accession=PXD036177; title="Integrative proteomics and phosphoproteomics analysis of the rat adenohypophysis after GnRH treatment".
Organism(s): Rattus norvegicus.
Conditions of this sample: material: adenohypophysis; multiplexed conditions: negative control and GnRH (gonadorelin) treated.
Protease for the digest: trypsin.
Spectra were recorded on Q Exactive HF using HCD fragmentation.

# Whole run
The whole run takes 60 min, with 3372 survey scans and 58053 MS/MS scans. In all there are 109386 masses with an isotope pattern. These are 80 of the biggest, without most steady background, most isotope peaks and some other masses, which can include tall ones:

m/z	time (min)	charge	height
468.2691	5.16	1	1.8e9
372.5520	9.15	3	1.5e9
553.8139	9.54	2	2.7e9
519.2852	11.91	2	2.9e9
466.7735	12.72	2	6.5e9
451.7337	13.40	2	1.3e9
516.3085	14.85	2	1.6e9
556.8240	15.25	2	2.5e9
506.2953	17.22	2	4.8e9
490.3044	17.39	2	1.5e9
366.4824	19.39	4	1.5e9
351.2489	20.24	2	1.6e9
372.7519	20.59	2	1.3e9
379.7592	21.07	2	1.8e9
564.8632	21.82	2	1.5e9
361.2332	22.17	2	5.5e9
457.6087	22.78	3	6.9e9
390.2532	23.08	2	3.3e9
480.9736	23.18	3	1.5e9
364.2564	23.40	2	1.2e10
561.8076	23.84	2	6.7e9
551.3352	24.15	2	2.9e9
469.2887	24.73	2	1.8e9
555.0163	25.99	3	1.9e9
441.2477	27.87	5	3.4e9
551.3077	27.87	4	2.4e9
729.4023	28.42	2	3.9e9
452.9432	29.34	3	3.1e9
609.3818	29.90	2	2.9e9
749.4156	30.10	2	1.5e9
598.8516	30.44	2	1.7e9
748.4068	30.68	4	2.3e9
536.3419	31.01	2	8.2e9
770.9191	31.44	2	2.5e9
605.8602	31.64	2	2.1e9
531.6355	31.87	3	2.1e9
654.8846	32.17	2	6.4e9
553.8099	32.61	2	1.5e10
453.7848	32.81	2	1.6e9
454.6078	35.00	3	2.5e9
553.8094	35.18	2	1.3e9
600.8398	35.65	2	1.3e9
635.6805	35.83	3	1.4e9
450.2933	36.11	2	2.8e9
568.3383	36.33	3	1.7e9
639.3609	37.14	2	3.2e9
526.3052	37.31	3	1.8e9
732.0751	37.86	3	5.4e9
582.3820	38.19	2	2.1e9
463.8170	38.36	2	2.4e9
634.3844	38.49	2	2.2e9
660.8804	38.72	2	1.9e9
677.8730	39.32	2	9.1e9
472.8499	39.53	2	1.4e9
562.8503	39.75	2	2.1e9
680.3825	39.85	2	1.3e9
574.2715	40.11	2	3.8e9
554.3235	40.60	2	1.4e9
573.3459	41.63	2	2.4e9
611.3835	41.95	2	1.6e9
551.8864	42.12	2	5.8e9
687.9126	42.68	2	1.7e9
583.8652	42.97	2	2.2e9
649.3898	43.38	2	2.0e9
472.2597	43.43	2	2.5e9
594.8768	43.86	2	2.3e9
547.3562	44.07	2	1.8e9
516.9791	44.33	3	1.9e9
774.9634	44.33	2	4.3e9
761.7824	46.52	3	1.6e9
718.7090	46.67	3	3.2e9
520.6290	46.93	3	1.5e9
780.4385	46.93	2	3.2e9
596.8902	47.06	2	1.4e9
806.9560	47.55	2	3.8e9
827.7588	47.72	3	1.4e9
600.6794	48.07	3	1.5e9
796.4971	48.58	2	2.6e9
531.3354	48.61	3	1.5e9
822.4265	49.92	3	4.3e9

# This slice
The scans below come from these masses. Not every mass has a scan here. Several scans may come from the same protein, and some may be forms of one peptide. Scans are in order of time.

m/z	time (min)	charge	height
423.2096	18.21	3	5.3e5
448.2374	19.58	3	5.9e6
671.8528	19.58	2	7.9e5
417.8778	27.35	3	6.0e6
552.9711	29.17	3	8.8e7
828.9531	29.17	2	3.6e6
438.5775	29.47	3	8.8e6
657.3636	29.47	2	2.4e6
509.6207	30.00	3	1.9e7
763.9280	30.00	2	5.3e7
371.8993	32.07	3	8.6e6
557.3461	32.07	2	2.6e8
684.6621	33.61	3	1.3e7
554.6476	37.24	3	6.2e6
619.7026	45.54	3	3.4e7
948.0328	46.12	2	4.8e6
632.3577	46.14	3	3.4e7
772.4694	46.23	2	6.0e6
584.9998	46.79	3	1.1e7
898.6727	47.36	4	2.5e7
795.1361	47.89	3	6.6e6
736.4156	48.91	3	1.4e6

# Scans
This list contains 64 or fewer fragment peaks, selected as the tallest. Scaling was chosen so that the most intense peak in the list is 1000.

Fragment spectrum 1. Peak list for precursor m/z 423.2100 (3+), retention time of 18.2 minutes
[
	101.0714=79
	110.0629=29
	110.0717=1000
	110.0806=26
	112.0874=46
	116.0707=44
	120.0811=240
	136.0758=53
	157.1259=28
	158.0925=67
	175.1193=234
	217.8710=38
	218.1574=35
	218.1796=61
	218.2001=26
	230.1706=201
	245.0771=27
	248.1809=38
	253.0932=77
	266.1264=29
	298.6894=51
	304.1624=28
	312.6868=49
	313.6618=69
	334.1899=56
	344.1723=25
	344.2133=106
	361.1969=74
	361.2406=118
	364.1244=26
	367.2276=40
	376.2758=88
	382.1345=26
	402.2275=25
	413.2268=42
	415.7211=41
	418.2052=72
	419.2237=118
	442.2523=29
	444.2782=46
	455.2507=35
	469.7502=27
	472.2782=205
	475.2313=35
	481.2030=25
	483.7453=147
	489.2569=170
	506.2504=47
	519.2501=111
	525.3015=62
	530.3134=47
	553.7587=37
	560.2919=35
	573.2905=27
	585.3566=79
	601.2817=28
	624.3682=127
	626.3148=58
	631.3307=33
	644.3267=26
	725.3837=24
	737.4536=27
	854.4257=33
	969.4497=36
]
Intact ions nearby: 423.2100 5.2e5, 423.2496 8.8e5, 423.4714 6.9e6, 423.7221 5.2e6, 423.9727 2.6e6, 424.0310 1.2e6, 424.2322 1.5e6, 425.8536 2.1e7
Shortlist: {"(tmt)-M(ox)EMAFHTR": 0.95}
Annotation: immonium H 110.07; immonium R-NH3 112.09; immonium F 120.08; y1-NH3 158.09; y1 175.12; intact tag 230.17; y3 413.23; b2-CH4SO 442.25; b2 506.25; y4 560.29; b3-CH4SO 573.29; y5 631.33; b4-CH4SO 644.33

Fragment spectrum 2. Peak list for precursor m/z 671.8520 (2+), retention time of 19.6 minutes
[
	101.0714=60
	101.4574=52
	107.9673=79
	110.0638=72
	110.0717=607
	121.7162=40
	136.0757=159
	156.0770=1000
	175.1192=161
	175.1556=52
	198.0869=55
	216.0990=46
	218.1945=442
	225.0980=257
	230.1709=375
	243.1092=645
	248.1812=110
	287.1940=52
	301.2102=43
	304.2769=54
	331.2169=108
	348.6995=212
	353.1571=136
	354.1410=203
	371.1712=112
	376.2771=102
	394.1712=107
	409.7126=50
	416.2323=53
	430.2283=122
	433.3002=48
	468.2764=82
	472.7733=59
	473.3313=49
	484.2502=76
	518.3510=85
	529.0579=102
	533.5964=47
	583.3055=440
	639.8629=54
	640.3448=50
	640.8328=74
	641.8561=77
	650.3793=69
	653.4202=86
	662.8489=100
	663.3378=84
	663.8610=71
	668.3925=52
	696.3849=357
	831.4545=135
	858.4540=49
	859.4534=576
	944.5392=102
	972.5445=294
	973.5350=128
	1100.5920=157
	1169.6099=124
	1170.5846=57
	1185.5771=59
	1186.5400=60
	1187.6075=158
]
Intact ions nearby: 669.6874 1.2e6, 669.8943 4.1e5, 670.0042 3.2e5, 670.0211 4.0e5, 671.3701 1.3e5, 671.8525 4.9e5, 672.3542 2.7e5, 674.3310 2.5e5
Shortlist: {"(tmt)-THDLYIQSH": 0.99}
Annotation: immonium Q 101.07; immonium H 110.07; immonium Y 136.08; y1 156.08; internal QS-H2O 198.09; internal QS 216.10; y2-H2O 225.10; intact tag 230.17; y2 243.11; b1 331.22; b4 2+ 348.70; y3-H2O 353.16; y3-NH3 354.14; y3 371.17; b5 2+ 430.23; b2 468.28; y4 484.25; b3 583.31; p-H2O 2+ 662.85; p-NH3 2+ 663.34; a4 668.39; b4 696.38; a5 831.45; b5 859.45; a6 944.54; b6 972.54; b7 1100.59; b8-H2O 1169.61; b8-NH3 1170.58; b8 1187.61

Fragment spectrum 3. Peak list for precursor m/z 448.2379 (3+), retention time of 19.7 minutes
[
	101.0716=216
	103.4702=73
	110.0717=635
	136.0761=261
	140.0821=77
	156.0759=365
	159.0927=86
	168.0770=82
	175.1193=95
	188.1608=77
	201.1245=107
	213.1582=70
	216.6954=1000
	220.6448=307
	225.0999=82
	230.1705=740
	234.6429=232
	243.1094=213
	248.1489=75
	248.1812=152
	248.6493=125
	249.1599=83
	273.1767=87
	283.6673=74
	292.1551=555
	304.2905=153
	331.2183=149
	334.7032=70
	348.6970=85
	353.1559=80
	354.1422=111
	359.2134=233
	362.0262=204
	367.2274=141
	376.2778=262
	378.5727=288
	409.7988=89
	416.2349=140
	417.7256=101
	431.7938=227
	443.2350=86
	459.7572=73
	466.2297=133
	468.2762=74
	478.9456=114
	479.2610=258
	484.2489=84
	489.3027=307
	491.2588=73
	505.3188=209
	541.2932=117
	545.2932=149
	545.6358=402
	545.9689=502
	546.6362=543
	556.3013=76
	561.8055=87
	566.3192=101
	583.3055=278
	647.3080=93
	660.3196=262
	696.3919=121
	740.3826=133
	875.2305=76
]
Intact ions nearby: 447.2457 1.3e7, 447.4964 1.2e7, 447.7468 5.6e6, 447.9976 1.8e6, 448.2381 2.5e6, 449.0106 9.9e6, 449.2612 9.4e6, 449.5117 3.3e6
Same neutral mass as scan 2, in a different charge state and at about the same time. The peaks in common include that scan's b1, b2, b3, b4, b4 2+, y1, y2 and y4.
Shortlist: {"(tmt)-THDLYIQSH": 0.99}
Annotation: immonium Q 101.07; immonium H 110.07; immonium Y 136.08; y1 156.08; y2-H2O 225.10; intact tag 230.17; b2 2+ 234.64; y2 243.11; b3 2+ 292.16; b1 331.22; b4 2+ 348.70; y3-H2O 353.16; y3-NH3 354.14; b2 468.28; y4 484.25; b3 583.31; y5 647.31; b4 696.39

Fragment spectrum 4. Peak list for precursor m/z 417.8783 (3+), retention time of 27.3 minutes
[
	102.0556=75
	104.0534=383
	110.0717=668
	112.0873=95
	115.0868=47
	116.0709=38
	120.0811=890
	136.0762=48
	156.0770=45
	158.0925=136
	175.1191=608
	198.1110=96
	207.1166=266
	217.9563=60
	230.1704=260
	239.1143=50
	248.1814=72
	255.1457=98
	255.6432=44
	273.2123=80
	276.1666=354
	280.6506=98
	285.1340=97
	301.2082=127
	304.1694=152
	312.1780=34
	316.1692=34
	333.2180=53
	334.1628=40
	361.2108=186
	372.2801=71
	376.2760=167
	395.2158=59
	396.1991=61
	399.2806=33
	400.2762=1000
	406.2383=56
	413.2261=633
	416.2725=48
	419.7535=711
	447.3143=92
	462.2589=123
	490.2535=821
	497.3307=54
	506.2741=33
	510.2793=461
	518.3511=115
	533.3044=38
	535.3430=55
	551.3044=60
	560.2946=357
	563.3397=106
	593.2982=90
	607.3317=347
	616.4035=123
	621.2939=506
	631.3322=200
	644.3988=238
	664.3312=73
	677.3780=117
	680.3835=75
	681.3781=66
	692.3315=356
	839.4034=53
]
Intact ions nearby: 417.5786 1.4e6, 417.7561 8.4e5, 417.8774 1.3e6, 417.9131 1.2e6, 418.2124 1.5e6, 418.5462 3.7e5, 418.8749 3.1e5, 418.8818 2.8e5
Compared with scan 1, the neutral mass is about 16.00 Da lighter. Recurring here: scan 1's y1, y3, y4 and y5. Shifted by that mass: scan 1's b2 to 490.25.
Shortlist: {"(tmt)-MEMAFHTR": 0.99}
Annotation: immonium E 102.06; immonium M 104.05; immonium H 110.07; immonium R-NH3 112.09; immonium F 120.08; y1-NH3 158.09; y1 175.12; y3-H2O 2+ 198.11; y3 2+ 207.12; intact tag 230.17; internal HT 239.11; y2 276.17; y4 2+ 280.65; internal FH 285.13; y5 2+ 316.17; a1 333.22; b1 361.21; y3-H2O 395.22; y3-NH3 396.20; y3 413.23; a2 462.26; b2 490.25; y4 560.29; a3 593.30; b3 621.29; y5 631.33; b4 692.33; b5 839.40
Probably mixed in: (tmt)-AVPFPPTHR [z=3] - y2 312.18; b2 400.28; b3 497.33; y4 510.28; y5 607.33; b4 644.40

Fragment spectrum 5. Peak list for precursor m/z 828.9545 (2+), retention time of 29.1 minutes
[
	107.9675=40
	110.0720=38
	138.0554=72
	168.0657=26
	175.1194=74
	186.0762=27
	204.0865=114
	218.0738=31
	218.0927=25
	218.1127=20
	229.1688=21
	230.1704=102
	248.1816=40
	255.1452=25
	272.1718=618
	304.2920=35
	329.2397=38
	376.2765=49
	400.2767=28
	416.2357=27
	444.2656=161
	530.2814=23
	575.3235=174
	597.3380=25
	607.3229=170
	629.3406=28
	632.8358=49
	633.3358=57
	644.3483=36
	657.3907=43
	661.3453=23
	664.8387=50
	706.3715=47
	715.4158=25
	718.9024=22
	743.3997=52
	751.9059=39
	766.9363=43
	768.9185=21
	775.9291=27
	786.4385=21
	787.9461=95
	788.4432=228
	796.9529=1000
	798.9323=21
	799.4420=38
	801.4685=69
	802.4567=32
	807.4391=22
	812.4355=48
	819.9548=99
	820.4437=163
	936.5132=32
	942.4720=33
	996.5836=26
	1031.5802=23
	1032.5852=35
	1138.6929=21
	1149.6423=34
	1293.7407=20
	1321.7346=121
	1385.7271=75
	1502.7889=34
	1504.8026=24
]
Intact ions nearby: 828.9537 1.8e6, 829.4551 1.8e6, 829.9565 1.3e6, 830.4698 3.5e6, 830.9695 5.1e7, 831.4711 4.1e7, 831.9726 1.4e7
Shortlist: {"(tmt)-VN(deam)GRPLEM(ox)IEPR": 0.99}
Annotation: y1 175.12; intact tag 230.17; y2-NH3 255.15; y2 272.17; b1 329.24; b2 444.27; y10-CH4SO 2+ 575.32; y5-CH4SO 597.34; y10 2+ 607.32; y11-CH4SO 2+ 632.84; y11-CH4SO 2+ isotope 633.34; b4 657.39; y5 661.35; y11 2+ 664.84; p-CH4SO 2+ 796.95; p-H2O 2+ 819.95; p-NH3 2+ 820.44; y8-CH4SO 936.51; b7 996.58; y10-CH4SO 1149.64; b10-CH4SO 1321.73; b10 1385.73

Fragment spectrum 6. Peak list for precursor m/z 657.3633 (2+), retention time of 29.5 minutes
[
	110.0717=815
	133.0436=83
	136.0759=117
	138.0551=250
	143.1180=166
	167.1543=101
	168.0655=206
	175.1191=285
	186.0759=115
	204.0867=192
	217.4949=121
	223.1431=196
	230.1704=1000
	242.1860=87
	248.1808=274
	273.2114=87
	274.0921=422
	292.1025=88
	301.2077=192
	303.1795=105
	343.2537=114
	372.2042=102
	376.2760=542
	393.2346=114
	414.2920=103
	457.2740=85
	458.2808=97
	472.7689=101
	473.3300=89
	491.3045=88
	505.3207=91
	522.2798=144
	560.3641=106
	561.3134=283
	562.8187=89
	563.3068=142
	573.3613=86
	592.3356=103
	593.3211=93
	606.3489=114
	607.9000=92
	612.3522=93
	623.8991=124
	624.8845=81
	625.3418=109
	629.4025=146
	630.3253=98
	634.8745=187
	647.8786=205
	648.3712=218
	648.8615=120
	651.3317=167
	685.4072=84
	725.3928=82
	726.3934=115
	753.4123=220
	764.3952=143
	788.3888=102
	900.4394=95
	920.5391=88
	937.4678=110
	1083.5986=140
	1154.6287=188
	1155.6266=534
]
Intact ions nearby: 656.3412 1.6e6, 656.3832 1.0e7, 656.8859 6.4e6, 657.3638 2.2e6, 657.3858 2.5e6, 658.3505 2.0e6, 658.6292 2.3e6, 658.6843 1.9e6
Shortlist: {"(tmt)-ALHSDWLSR": 0.90}
Annotation: immonium H 110.07; y1 175.12; intact tag 230.17; a1 273.21; b1 301.21; b2 414.29; y4 561.31; b5 753.41; y7 900.44

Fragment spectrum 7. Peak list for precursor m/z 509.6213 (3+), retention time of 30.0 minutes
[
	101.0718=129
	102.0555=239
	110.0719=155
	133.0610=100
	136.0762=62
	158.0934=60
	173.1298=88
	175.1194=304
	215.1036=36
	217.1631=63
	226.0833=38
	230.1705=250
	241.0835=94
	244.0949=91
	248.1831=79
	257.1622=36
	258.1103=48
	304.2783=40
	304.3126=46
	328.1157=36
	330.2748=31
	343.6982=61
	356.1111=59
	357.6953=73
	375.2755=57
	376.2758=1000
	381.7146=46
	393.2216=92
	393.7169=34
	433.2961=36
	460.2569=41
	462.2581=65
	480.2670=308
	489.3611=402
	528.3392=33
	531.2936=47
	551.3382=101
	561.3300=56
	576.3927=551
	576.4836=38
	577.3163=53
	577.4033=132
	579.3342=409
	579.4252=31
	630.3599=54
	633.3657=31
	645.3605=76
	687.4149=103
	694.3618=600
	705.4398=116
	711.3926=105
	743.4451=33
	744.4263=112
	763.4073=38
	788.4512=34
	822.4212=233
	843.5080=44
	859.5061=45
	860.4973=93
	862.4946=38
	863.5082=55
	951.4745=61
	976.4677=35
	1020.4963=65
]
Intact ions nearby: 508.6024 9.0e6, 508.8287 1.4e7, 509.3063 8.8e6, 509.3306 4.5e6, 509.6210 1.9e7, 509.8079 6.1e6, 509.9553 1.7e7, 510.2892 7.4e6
Shortlist: {"(tmt)-YSVDQESLK(tmt)": 0.99}
Annotation: immonium Q 101.07; immonium E 102.06; immonium Y 136.08; internal VD 215.10; intact tag 230.17; internal DQ 244.09; internal QE 258.11; y1 376.28; b2-H2O 462.26; b2 480.27; y2 489.36; a3 551.34; b3-H2O 561.33; y3 576.39; b3 579.33; b4 694.36; y4 705.44; b5 822.42

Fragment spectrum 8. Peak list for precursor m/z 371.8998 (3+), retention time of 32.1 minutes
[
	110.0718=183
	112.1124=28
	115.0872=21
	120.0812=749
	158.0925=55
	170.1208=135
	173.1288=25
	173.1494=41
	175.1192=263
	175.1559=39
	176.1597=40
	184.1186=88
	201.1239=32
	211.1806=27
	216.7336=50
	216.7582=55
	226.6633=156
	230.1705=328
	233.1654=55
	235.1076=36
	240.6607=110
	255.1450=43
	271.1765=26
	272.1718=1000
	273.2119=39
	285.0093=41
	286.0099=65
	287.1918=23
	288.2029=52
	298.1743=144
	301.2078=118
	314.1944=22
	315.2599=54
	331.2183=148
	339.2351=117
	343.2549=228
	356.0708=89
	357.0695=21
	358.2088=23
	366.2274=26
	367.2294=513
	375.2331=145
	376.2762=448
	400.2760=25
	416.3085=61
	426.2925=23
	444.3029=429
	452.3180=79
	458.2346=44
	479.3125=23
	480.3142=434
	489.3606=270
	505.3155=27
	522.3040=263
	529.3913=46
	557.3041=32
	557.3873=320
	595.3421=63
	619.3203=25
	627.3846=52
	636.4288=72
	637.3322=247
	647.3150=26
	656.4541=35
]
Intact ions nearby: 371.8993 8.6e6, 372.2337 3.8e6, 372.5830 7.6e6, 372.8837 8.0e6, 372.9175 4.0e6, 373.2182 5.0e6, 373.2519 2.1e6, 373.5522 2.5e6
Shortlist: {"(tmt)-TLLVADPR": 0.98}
Annotation: y1-NH3 158.09; y1 175.12; intact tag 230.17; y2-NH3 255.15; y2 272.17; b1 331.22; p-NH3 3+ 366.23; a2 416.31; b2-H2O 426.29; b2 444.30; y4 458.23; a3 529.39; y5 557.30; b3 557.39; b4 656.45

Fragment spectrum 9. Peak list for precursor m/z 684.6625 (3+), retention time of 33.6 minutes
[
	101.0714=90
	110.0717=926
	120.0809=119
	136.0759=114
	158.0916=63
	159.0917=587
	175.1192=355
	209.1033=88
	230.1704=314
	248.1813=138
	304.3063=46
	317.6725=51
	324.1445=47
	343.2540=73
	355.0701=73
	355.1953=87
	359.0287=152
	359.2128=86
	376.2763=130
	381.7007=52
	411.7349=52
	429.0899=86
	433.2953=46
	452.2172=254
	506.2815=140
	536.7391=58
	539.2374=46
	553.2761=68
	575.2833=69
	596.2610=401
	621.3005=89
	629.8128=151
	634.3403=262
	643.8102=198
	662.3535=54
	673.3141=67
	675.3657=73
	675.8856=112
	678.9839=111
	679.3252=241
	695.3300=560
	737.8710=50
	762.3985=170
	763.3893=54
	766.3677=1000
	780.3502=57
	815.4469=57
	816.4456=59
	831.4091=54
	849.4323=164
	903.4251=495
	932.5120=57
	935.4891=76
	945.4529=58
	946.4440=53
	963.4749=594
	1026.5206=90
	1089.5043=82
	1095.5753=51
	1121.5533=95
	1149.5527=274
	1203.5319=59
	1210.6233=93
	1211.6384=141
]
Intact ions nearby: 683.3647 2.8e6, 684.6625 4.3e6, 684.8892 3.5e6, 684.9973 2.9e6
Shortlist: {"(tmt)-EFQQSNWHAVGC(cam)GFR": 0.99}
Annotation: immonium Q 101.07; immonium H 110.07; immonium F 120.08; y1-NH3 158.09; immonium W 159.09; y1 175.12; internal HA 209.10; intact tag 230.17; internal WH 324.14; b1 359.21; y8 2+ 452.22; b2 506.28; y9-NH3 2+ 536.74; y4 539.24; y5 596.26; b3 634.34; b8 2+ 643.81; p-NH3 3+ 678.98; b9 2+ 679.33; y6 695.33; b4 762.40; y7 766.37; b5 849.43; y8 903.43; b6-NH3 946.44; b6 963.47; y9 1089.50; a7 1121.55; b7 1149.55

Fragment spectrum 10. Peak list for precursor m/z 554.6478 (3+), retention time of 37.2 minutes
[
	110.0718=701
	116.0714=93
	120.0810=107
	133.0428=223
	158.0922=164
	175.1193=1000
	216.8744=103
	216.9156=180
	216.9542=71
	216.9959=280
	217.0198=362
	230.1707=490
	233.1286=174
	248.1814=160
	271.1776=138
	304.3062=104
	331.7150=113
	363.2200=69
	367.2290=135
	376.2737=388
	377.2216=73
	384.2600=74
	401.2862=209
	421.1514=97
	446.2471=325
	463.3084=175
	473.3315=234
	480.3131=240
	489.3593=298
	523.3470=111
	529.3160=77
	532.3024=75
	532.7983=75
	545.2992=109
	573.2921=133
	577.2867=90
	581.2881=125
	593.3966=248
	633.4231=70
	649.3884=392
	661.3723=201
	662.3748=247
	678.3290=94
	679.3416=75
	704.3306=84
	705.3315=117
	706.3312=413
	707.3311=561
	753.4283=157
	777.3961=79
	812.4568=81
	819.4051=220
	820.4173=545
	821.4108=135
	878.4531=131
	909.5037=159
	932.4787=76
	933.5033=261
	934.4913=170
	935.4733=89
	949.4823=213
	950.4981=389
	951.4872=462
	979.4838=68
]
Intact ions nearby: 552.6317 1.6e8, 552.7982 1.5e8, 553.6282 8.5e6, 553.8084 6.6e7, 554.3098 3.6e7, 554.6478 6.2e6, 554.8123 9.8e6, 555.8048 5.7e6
Shortlist: {"(tmt)-HLLC(cam)PYC(cam)LK(tmt)": 0.99}
Annotation: immonium H 110.07; immonium C(cam) 133.04; intact tag 230.17; b1 367.23; y1 376.27; b4 2+ 377.22; internal C(cam)PY 421.15; b2 480.31; y2 489.36; b3 593.40; y3 649.39; b4 753.43; y4 812.46; y5 909.50
Probably mixed in: (tmt)-TDMELLR [z=2] - y1 175.12; y3 401.29; b2 446.25; b3 577.29; y5 661.37; b4 706.33

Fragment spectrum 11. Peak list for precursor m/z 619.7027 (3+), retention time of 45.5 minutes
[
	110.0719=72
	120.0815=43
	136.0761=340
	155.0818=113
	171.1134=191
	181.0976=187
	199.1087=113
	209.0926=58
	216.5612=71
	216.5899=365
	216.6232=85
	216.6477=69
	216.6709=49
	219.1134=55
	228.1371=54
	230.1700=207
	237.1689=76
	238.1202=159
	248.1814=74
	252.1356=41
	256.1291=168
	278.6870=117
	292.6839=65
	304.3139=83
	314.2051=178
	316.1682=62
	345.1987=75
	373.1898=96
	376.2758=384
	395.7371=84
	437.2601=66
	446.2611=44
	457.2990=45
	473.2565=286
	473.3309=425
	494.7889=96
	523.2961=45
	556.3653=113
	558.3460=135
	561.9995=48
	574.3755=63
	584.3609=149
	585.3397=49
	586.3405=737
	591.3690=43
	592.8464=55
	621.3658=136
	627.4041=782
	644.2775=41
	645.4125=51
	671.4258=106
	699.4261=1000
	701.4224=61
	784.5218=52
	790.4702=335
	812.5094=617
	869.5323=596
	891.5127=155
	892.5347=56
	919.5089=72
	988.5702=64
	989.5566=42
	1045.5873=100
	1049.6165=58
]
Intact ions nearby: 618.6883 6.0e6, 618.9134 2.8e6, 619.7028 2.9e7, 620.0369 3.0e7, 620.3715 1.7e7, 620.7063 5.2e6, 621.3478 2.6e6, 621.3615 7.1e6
Shortlist: unassigned

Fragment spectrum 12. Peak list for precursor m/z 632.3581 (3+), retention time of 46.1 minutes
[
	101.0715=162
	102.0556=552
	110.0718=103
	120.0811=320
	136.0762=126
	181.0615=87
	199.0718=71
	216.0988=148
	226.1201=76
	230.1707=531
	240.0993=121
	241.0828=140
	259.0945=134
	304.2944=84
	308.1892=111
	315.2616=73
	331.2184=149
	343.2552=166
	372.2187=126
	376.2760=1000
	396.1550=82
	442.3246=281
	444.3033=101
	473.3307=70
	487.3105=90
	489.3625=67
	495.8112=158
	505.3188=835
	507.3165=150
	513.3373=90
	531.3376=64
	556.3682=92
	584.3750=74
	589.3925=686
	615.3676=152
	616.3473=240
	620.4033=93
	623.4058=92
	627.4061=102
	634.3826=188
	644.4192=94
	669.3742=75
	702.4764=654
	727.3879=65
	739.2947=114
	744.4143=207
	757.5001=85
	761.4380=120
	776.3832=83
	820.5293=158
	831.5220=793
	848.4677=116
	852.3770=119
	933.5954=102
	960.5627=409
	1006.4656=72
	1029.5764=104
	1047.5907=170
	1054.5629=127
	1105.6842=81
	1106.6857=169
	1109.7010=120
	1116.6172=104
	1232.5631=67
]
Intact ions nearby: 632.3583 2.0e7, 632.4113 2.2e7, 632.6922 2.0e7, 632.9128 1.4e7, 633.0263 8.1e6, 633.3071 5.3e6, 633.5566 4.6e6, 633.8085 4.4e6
Shortlist: {"(tmt)-IVFLEESSQQEK(tmt)": 0.99}
Annotation: immonium Q 101.07; immonium E 102.06; immonium F 120.08; internal SQ 216.10; intact tag 230.17; internal EE-H2O 241.08; internal EE 259.09; y3-H2O 2+ 308.19; a1 315.26; b1 343.26; y4-H2O 2+ 372.22; y1 376.28; b2 442.32; y2-H2O 487.31; y2 505.32; b3 589.39; y3-H2O 615.37; y3-NH3 616.35; b4 702.48; y4-NH3 744.41; y4 761.44; b5 831.52; y5 848.47; b6 960.56; b7-H2O 1029.58; b7 1047.59; b8-H2O 1116.62
Probably mixed in: (tmt)-TISLIMK(tmt) [z=2] - b2 444.30; y2 507.32; b3 531.34; y3 620.40; b4 644.42; b5 757.50

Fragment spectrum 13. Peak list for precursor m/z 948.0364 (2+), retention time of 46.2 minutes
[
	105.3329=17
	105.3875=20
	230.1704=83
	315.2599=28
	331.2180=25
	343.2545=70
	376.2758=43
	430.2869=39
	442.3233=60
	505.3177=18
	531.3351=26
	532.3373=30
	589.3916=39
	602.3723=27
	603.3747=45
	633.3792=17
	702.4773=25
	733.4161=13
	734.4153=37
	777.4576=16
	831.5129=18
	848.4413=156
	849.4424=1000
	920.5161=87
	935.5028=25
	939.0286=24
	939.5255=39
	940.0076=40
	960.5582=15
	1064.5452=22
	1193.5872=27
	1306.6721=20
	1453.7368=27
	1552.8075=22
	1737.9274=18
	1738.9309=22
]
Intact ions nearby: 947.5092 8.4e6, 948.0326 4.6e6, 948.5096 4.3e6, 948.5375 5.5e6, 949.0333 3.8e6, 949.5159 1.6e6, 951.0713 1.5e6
Same neutral mass as scan 12, at another charge and at about the same time. Shared peaks include that scan's b1, b2, b3, b4, b5, b6, y1 and y2.
Shortlist: {"(tmt)-IVFLEESSQQEK(tmt)": 0.99}
Annotation: intact tag 230.17; a1 315.26; b1 343.25; y1 376.28; b2 442.32; y2 505.32; b3 589.39; y3 633.38; b4 702.48; b5 831.51; y6 935.50; p-H2O 2+ 939.03; p-NH3 2+ 939.53; b6 960.56; y7 1064.55; y8 1193.59; y9 1306.67; y10 1453.74; y11 1552.81

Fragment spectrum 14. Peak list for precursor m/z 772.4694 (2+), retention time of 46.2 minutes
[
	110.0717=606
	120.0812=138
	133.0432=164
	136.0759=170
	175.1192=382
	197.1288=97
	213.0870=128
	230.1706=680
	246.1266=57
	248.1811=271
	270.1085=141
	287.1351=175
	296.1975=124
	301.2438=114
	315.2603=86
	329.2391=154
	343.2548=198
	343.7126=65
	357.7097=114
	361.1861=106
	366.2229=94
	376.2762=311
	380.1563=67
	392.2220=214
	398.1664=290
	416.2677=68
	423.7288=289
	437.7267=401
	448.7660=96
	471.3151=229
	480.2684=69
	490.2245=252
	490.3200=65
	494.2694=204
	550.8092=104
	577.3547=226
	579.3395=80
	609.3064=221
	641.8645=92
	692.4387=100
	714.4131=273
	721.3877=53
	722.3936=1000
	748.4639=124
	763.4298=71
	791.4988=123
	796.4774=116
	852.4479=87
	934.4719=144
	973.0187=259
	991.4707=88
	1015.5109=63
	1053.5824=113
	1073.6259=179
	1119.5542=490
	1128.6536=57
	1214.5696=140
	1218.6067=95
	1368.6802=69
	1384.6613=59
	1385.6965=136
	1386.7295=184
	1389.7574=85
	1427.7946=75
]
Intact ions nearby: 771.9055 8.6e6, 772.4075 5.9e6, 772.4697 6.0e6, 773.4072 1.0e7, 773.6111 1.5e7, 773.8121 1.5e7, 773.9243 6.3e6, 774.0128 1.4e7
Shortlist: {"(tmt)-IQPLDVC(cam)IK(tmt)": 0.90}
Annotation: immonium C(cam) 133.04; intact tag 230.17; a1 315.26; b1 343.25; y4-NH3 2+ 366.22; y1 376.28; b2 471.32; y4 748.46; b5 796.48; y7 1073.63
Probably mixed in: (tmt)-VSYLVFDEADR [z=2] - y1 175.12; y3 361.19; y4 490.22; b3 579.34; b7 1053.58; y10 1214.57

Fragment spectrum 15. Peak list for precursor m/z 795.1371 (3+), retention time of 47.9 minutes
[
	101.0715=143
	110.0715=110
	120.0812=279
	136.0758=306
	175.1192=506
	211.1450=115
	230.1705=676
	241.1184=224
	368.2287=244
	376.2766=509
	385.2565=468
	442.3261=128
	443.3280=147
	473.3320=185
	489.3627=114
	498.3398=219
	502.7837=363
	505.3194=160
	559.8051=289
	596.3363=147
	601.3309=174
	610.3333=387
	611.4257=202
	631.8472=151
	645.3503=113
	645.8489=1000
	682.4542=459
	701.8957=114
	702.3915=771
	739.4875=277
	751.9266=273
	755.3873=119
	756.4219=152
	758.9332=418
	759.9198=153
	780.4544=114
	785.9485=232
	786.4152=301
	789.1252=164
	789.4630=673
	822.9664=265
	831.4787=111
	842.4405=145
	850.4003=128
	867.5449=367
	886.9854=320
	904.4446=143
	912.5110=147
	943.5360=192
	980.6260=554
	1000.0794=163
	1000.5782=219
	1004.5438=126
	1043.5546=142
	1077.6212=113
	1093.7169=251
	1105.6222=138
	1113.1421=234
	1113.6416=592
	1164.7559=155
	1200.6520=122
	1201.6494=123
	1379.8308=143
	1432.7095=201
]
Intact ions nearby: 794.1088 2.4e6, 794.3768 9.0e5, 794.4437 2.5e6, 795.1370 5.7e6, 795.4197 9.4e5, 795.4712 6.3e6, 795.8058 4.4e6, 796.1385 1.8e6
Shortlist: {"(tmt)-C(cam)K(tmt)QENTAILQQLLPLR": 0.99}
Annotation: immonium Q 101.07; y1 175.12; internal LP 211.15; intact tag 230.17; y3-NH3 368.23; y3 385.26; y4 498.34; b4 2+ 502.78; b5 2+ 559.81; b6-H2O 2+ 601.33; b6 2+ 610.33; y5 611.43; b7 2+ 645.85; b8 2+ 702.39; y6 739.49; b9 2+ 758.93; p-H2O 3+ 789.13; p-NH3 3+ 789.46; b10 2+ 822.97; y7 867.54; b11 2+ 886.99; b12 2+ 943.54; y8 980.63; b13 2+ 1000.08; b13 2+ isotope 1000.58; y9 1093.72; y10 1164.76; b6-H2O 1201.65; y12 1379.83

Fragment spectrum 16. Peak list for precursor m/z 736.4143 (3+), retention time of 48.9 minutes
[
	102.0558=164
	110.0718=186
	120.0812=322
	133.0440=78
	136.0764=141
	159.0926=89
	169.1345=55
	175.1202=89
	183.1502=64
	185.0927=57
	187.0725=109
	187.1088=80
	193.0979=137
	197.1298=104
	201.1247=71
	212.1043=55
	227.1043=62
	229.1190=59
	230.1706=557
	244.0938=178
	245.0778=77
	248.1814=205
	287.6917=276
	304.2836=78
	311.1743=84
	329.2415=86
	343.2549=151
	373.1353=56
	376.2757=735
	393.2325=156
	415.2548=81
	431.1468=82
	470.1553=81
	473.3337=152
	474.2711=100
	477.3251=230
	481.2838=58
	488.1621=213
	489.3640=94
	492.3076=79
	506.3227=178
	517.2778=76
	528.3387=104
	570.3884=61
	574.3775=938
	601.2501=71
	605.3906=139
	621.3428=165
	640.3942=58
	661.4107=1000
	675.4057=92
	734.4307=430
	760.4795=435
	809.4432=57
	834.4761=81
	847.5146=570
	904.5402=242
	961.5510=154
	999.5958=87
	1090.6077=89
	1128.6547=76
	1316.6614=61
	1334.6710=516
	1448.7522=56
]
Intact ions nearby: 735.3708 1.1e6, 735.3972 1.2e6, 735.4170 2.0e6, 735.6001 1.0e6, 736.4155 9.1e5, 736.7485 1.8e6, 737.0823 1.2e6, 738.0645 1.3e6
Shortlist: {"(tmt)-VYELLGGEEDIVSPTK(tmt)": 0.99}
Annotation: immonium E 102.06; immonium Y 136.08; internal SP 185.09; internal GE 187.07; internal VS 187.11; internal DI-CO 201.12; internal DI 229.12; intact tag 230.17; internal GGE 244.09; internal ED 245.08; y3 2+ 287.69; b1 329.24; internal GGEE 373.14; y1 376.28; y2 477.33; b2 492.31; y3 574.38; b3 621.34; y4 661.41; b4 734.43; y5 760.48; b5 847.51; b6 904.54; b7 961.55; b8 1090.61; b10-H2O 1316.66; b10 1334.67

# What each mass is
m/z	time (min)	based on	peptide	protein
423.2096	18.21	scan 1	(tmt)-M(ox)EMAFHTR	Nln
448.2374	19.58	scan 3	(tmt)-THDLYIQSH	Gda
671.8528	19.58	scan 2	(tmt)-THDLYIQSH	Gda
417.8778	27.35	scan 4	(tmt)-MEMAFHTR	Nln
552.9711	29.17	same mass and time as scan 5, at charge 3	(tmt)-VN(deam)GRPLEM(ox)IEPR	Rps16
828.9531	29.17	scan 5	(tmt)-VN(deam)GRPLEM(ox)IEPR	Rps16
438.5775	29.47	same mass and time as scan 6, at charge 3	(tmt)-ALHSDWLSR	Aga
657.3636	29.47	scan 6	(tmt)-ALHSDWLSR	Aga
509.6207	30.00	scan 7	(tmt)-YSVDQESLK(tmt)	Nln
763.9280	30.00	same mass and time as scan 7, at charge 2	(tmt)-YSVDQESLK(tmt)	Nln
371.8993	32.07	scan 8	(tmt)-TLLVADPR	Rps16
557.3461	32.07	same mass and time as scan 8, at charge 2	(tmt)-TLLVADPR	Rps16
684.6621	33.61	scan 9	(tmt)-EFQQSNWHAVGC(cam)GFR	Mat2b
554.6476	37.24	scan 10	(tmt)-HLLC(cam)PYC(cam)LK(tmt)	Pogz
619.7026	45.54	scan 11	unassigned	-
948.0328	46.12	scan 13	(tmt)-IVFLEESSQQEK(tmt)	Gda
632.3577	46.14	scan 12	(tmt)-IVFLEESSQQEK(tmt)	Gda
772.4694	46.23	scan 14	(tmt)-IQPLDVC(cam)IK(tmt)	Pogz
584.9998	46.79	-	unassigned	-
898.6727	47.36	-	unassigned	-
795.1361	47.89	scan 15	(tmt)-C(cam)K(tmt)QENTAILQQLLPLR	Nln
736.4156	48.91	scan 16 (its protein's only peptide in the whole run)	(tmt)-VYELLGGEEDIVSPTK(tmt)	Fgd1 (rests on one peptide)

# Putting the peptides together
- Scans 1, 4, 7 and 15: 3 peptides of Neurolysin, mitochondrial (Nln, P42676). These scans cover residues 264-287 and 373-381 of its 704 residues.
- Scans 2, 3, 12 and 13: 2 peptides of Guanine deaminase (Gda, Q9WTT6). These scans cover residues 42-53 and 232-240 of its 454 residues.
- Scans 5 and 8: 2 peptides of Small ribosomal subunit protein uS9 (Rps16, P62250). These scans cover residues 34-45 and 118-125 of its 146 residues.
- Scans 10 and 14: 2 peptides of Pogo transposable element derived with ZNF domain (Pogz, A0ABK0LDR4). These scans cover residues 701-709 and 1344-1352 of its 1496 residues.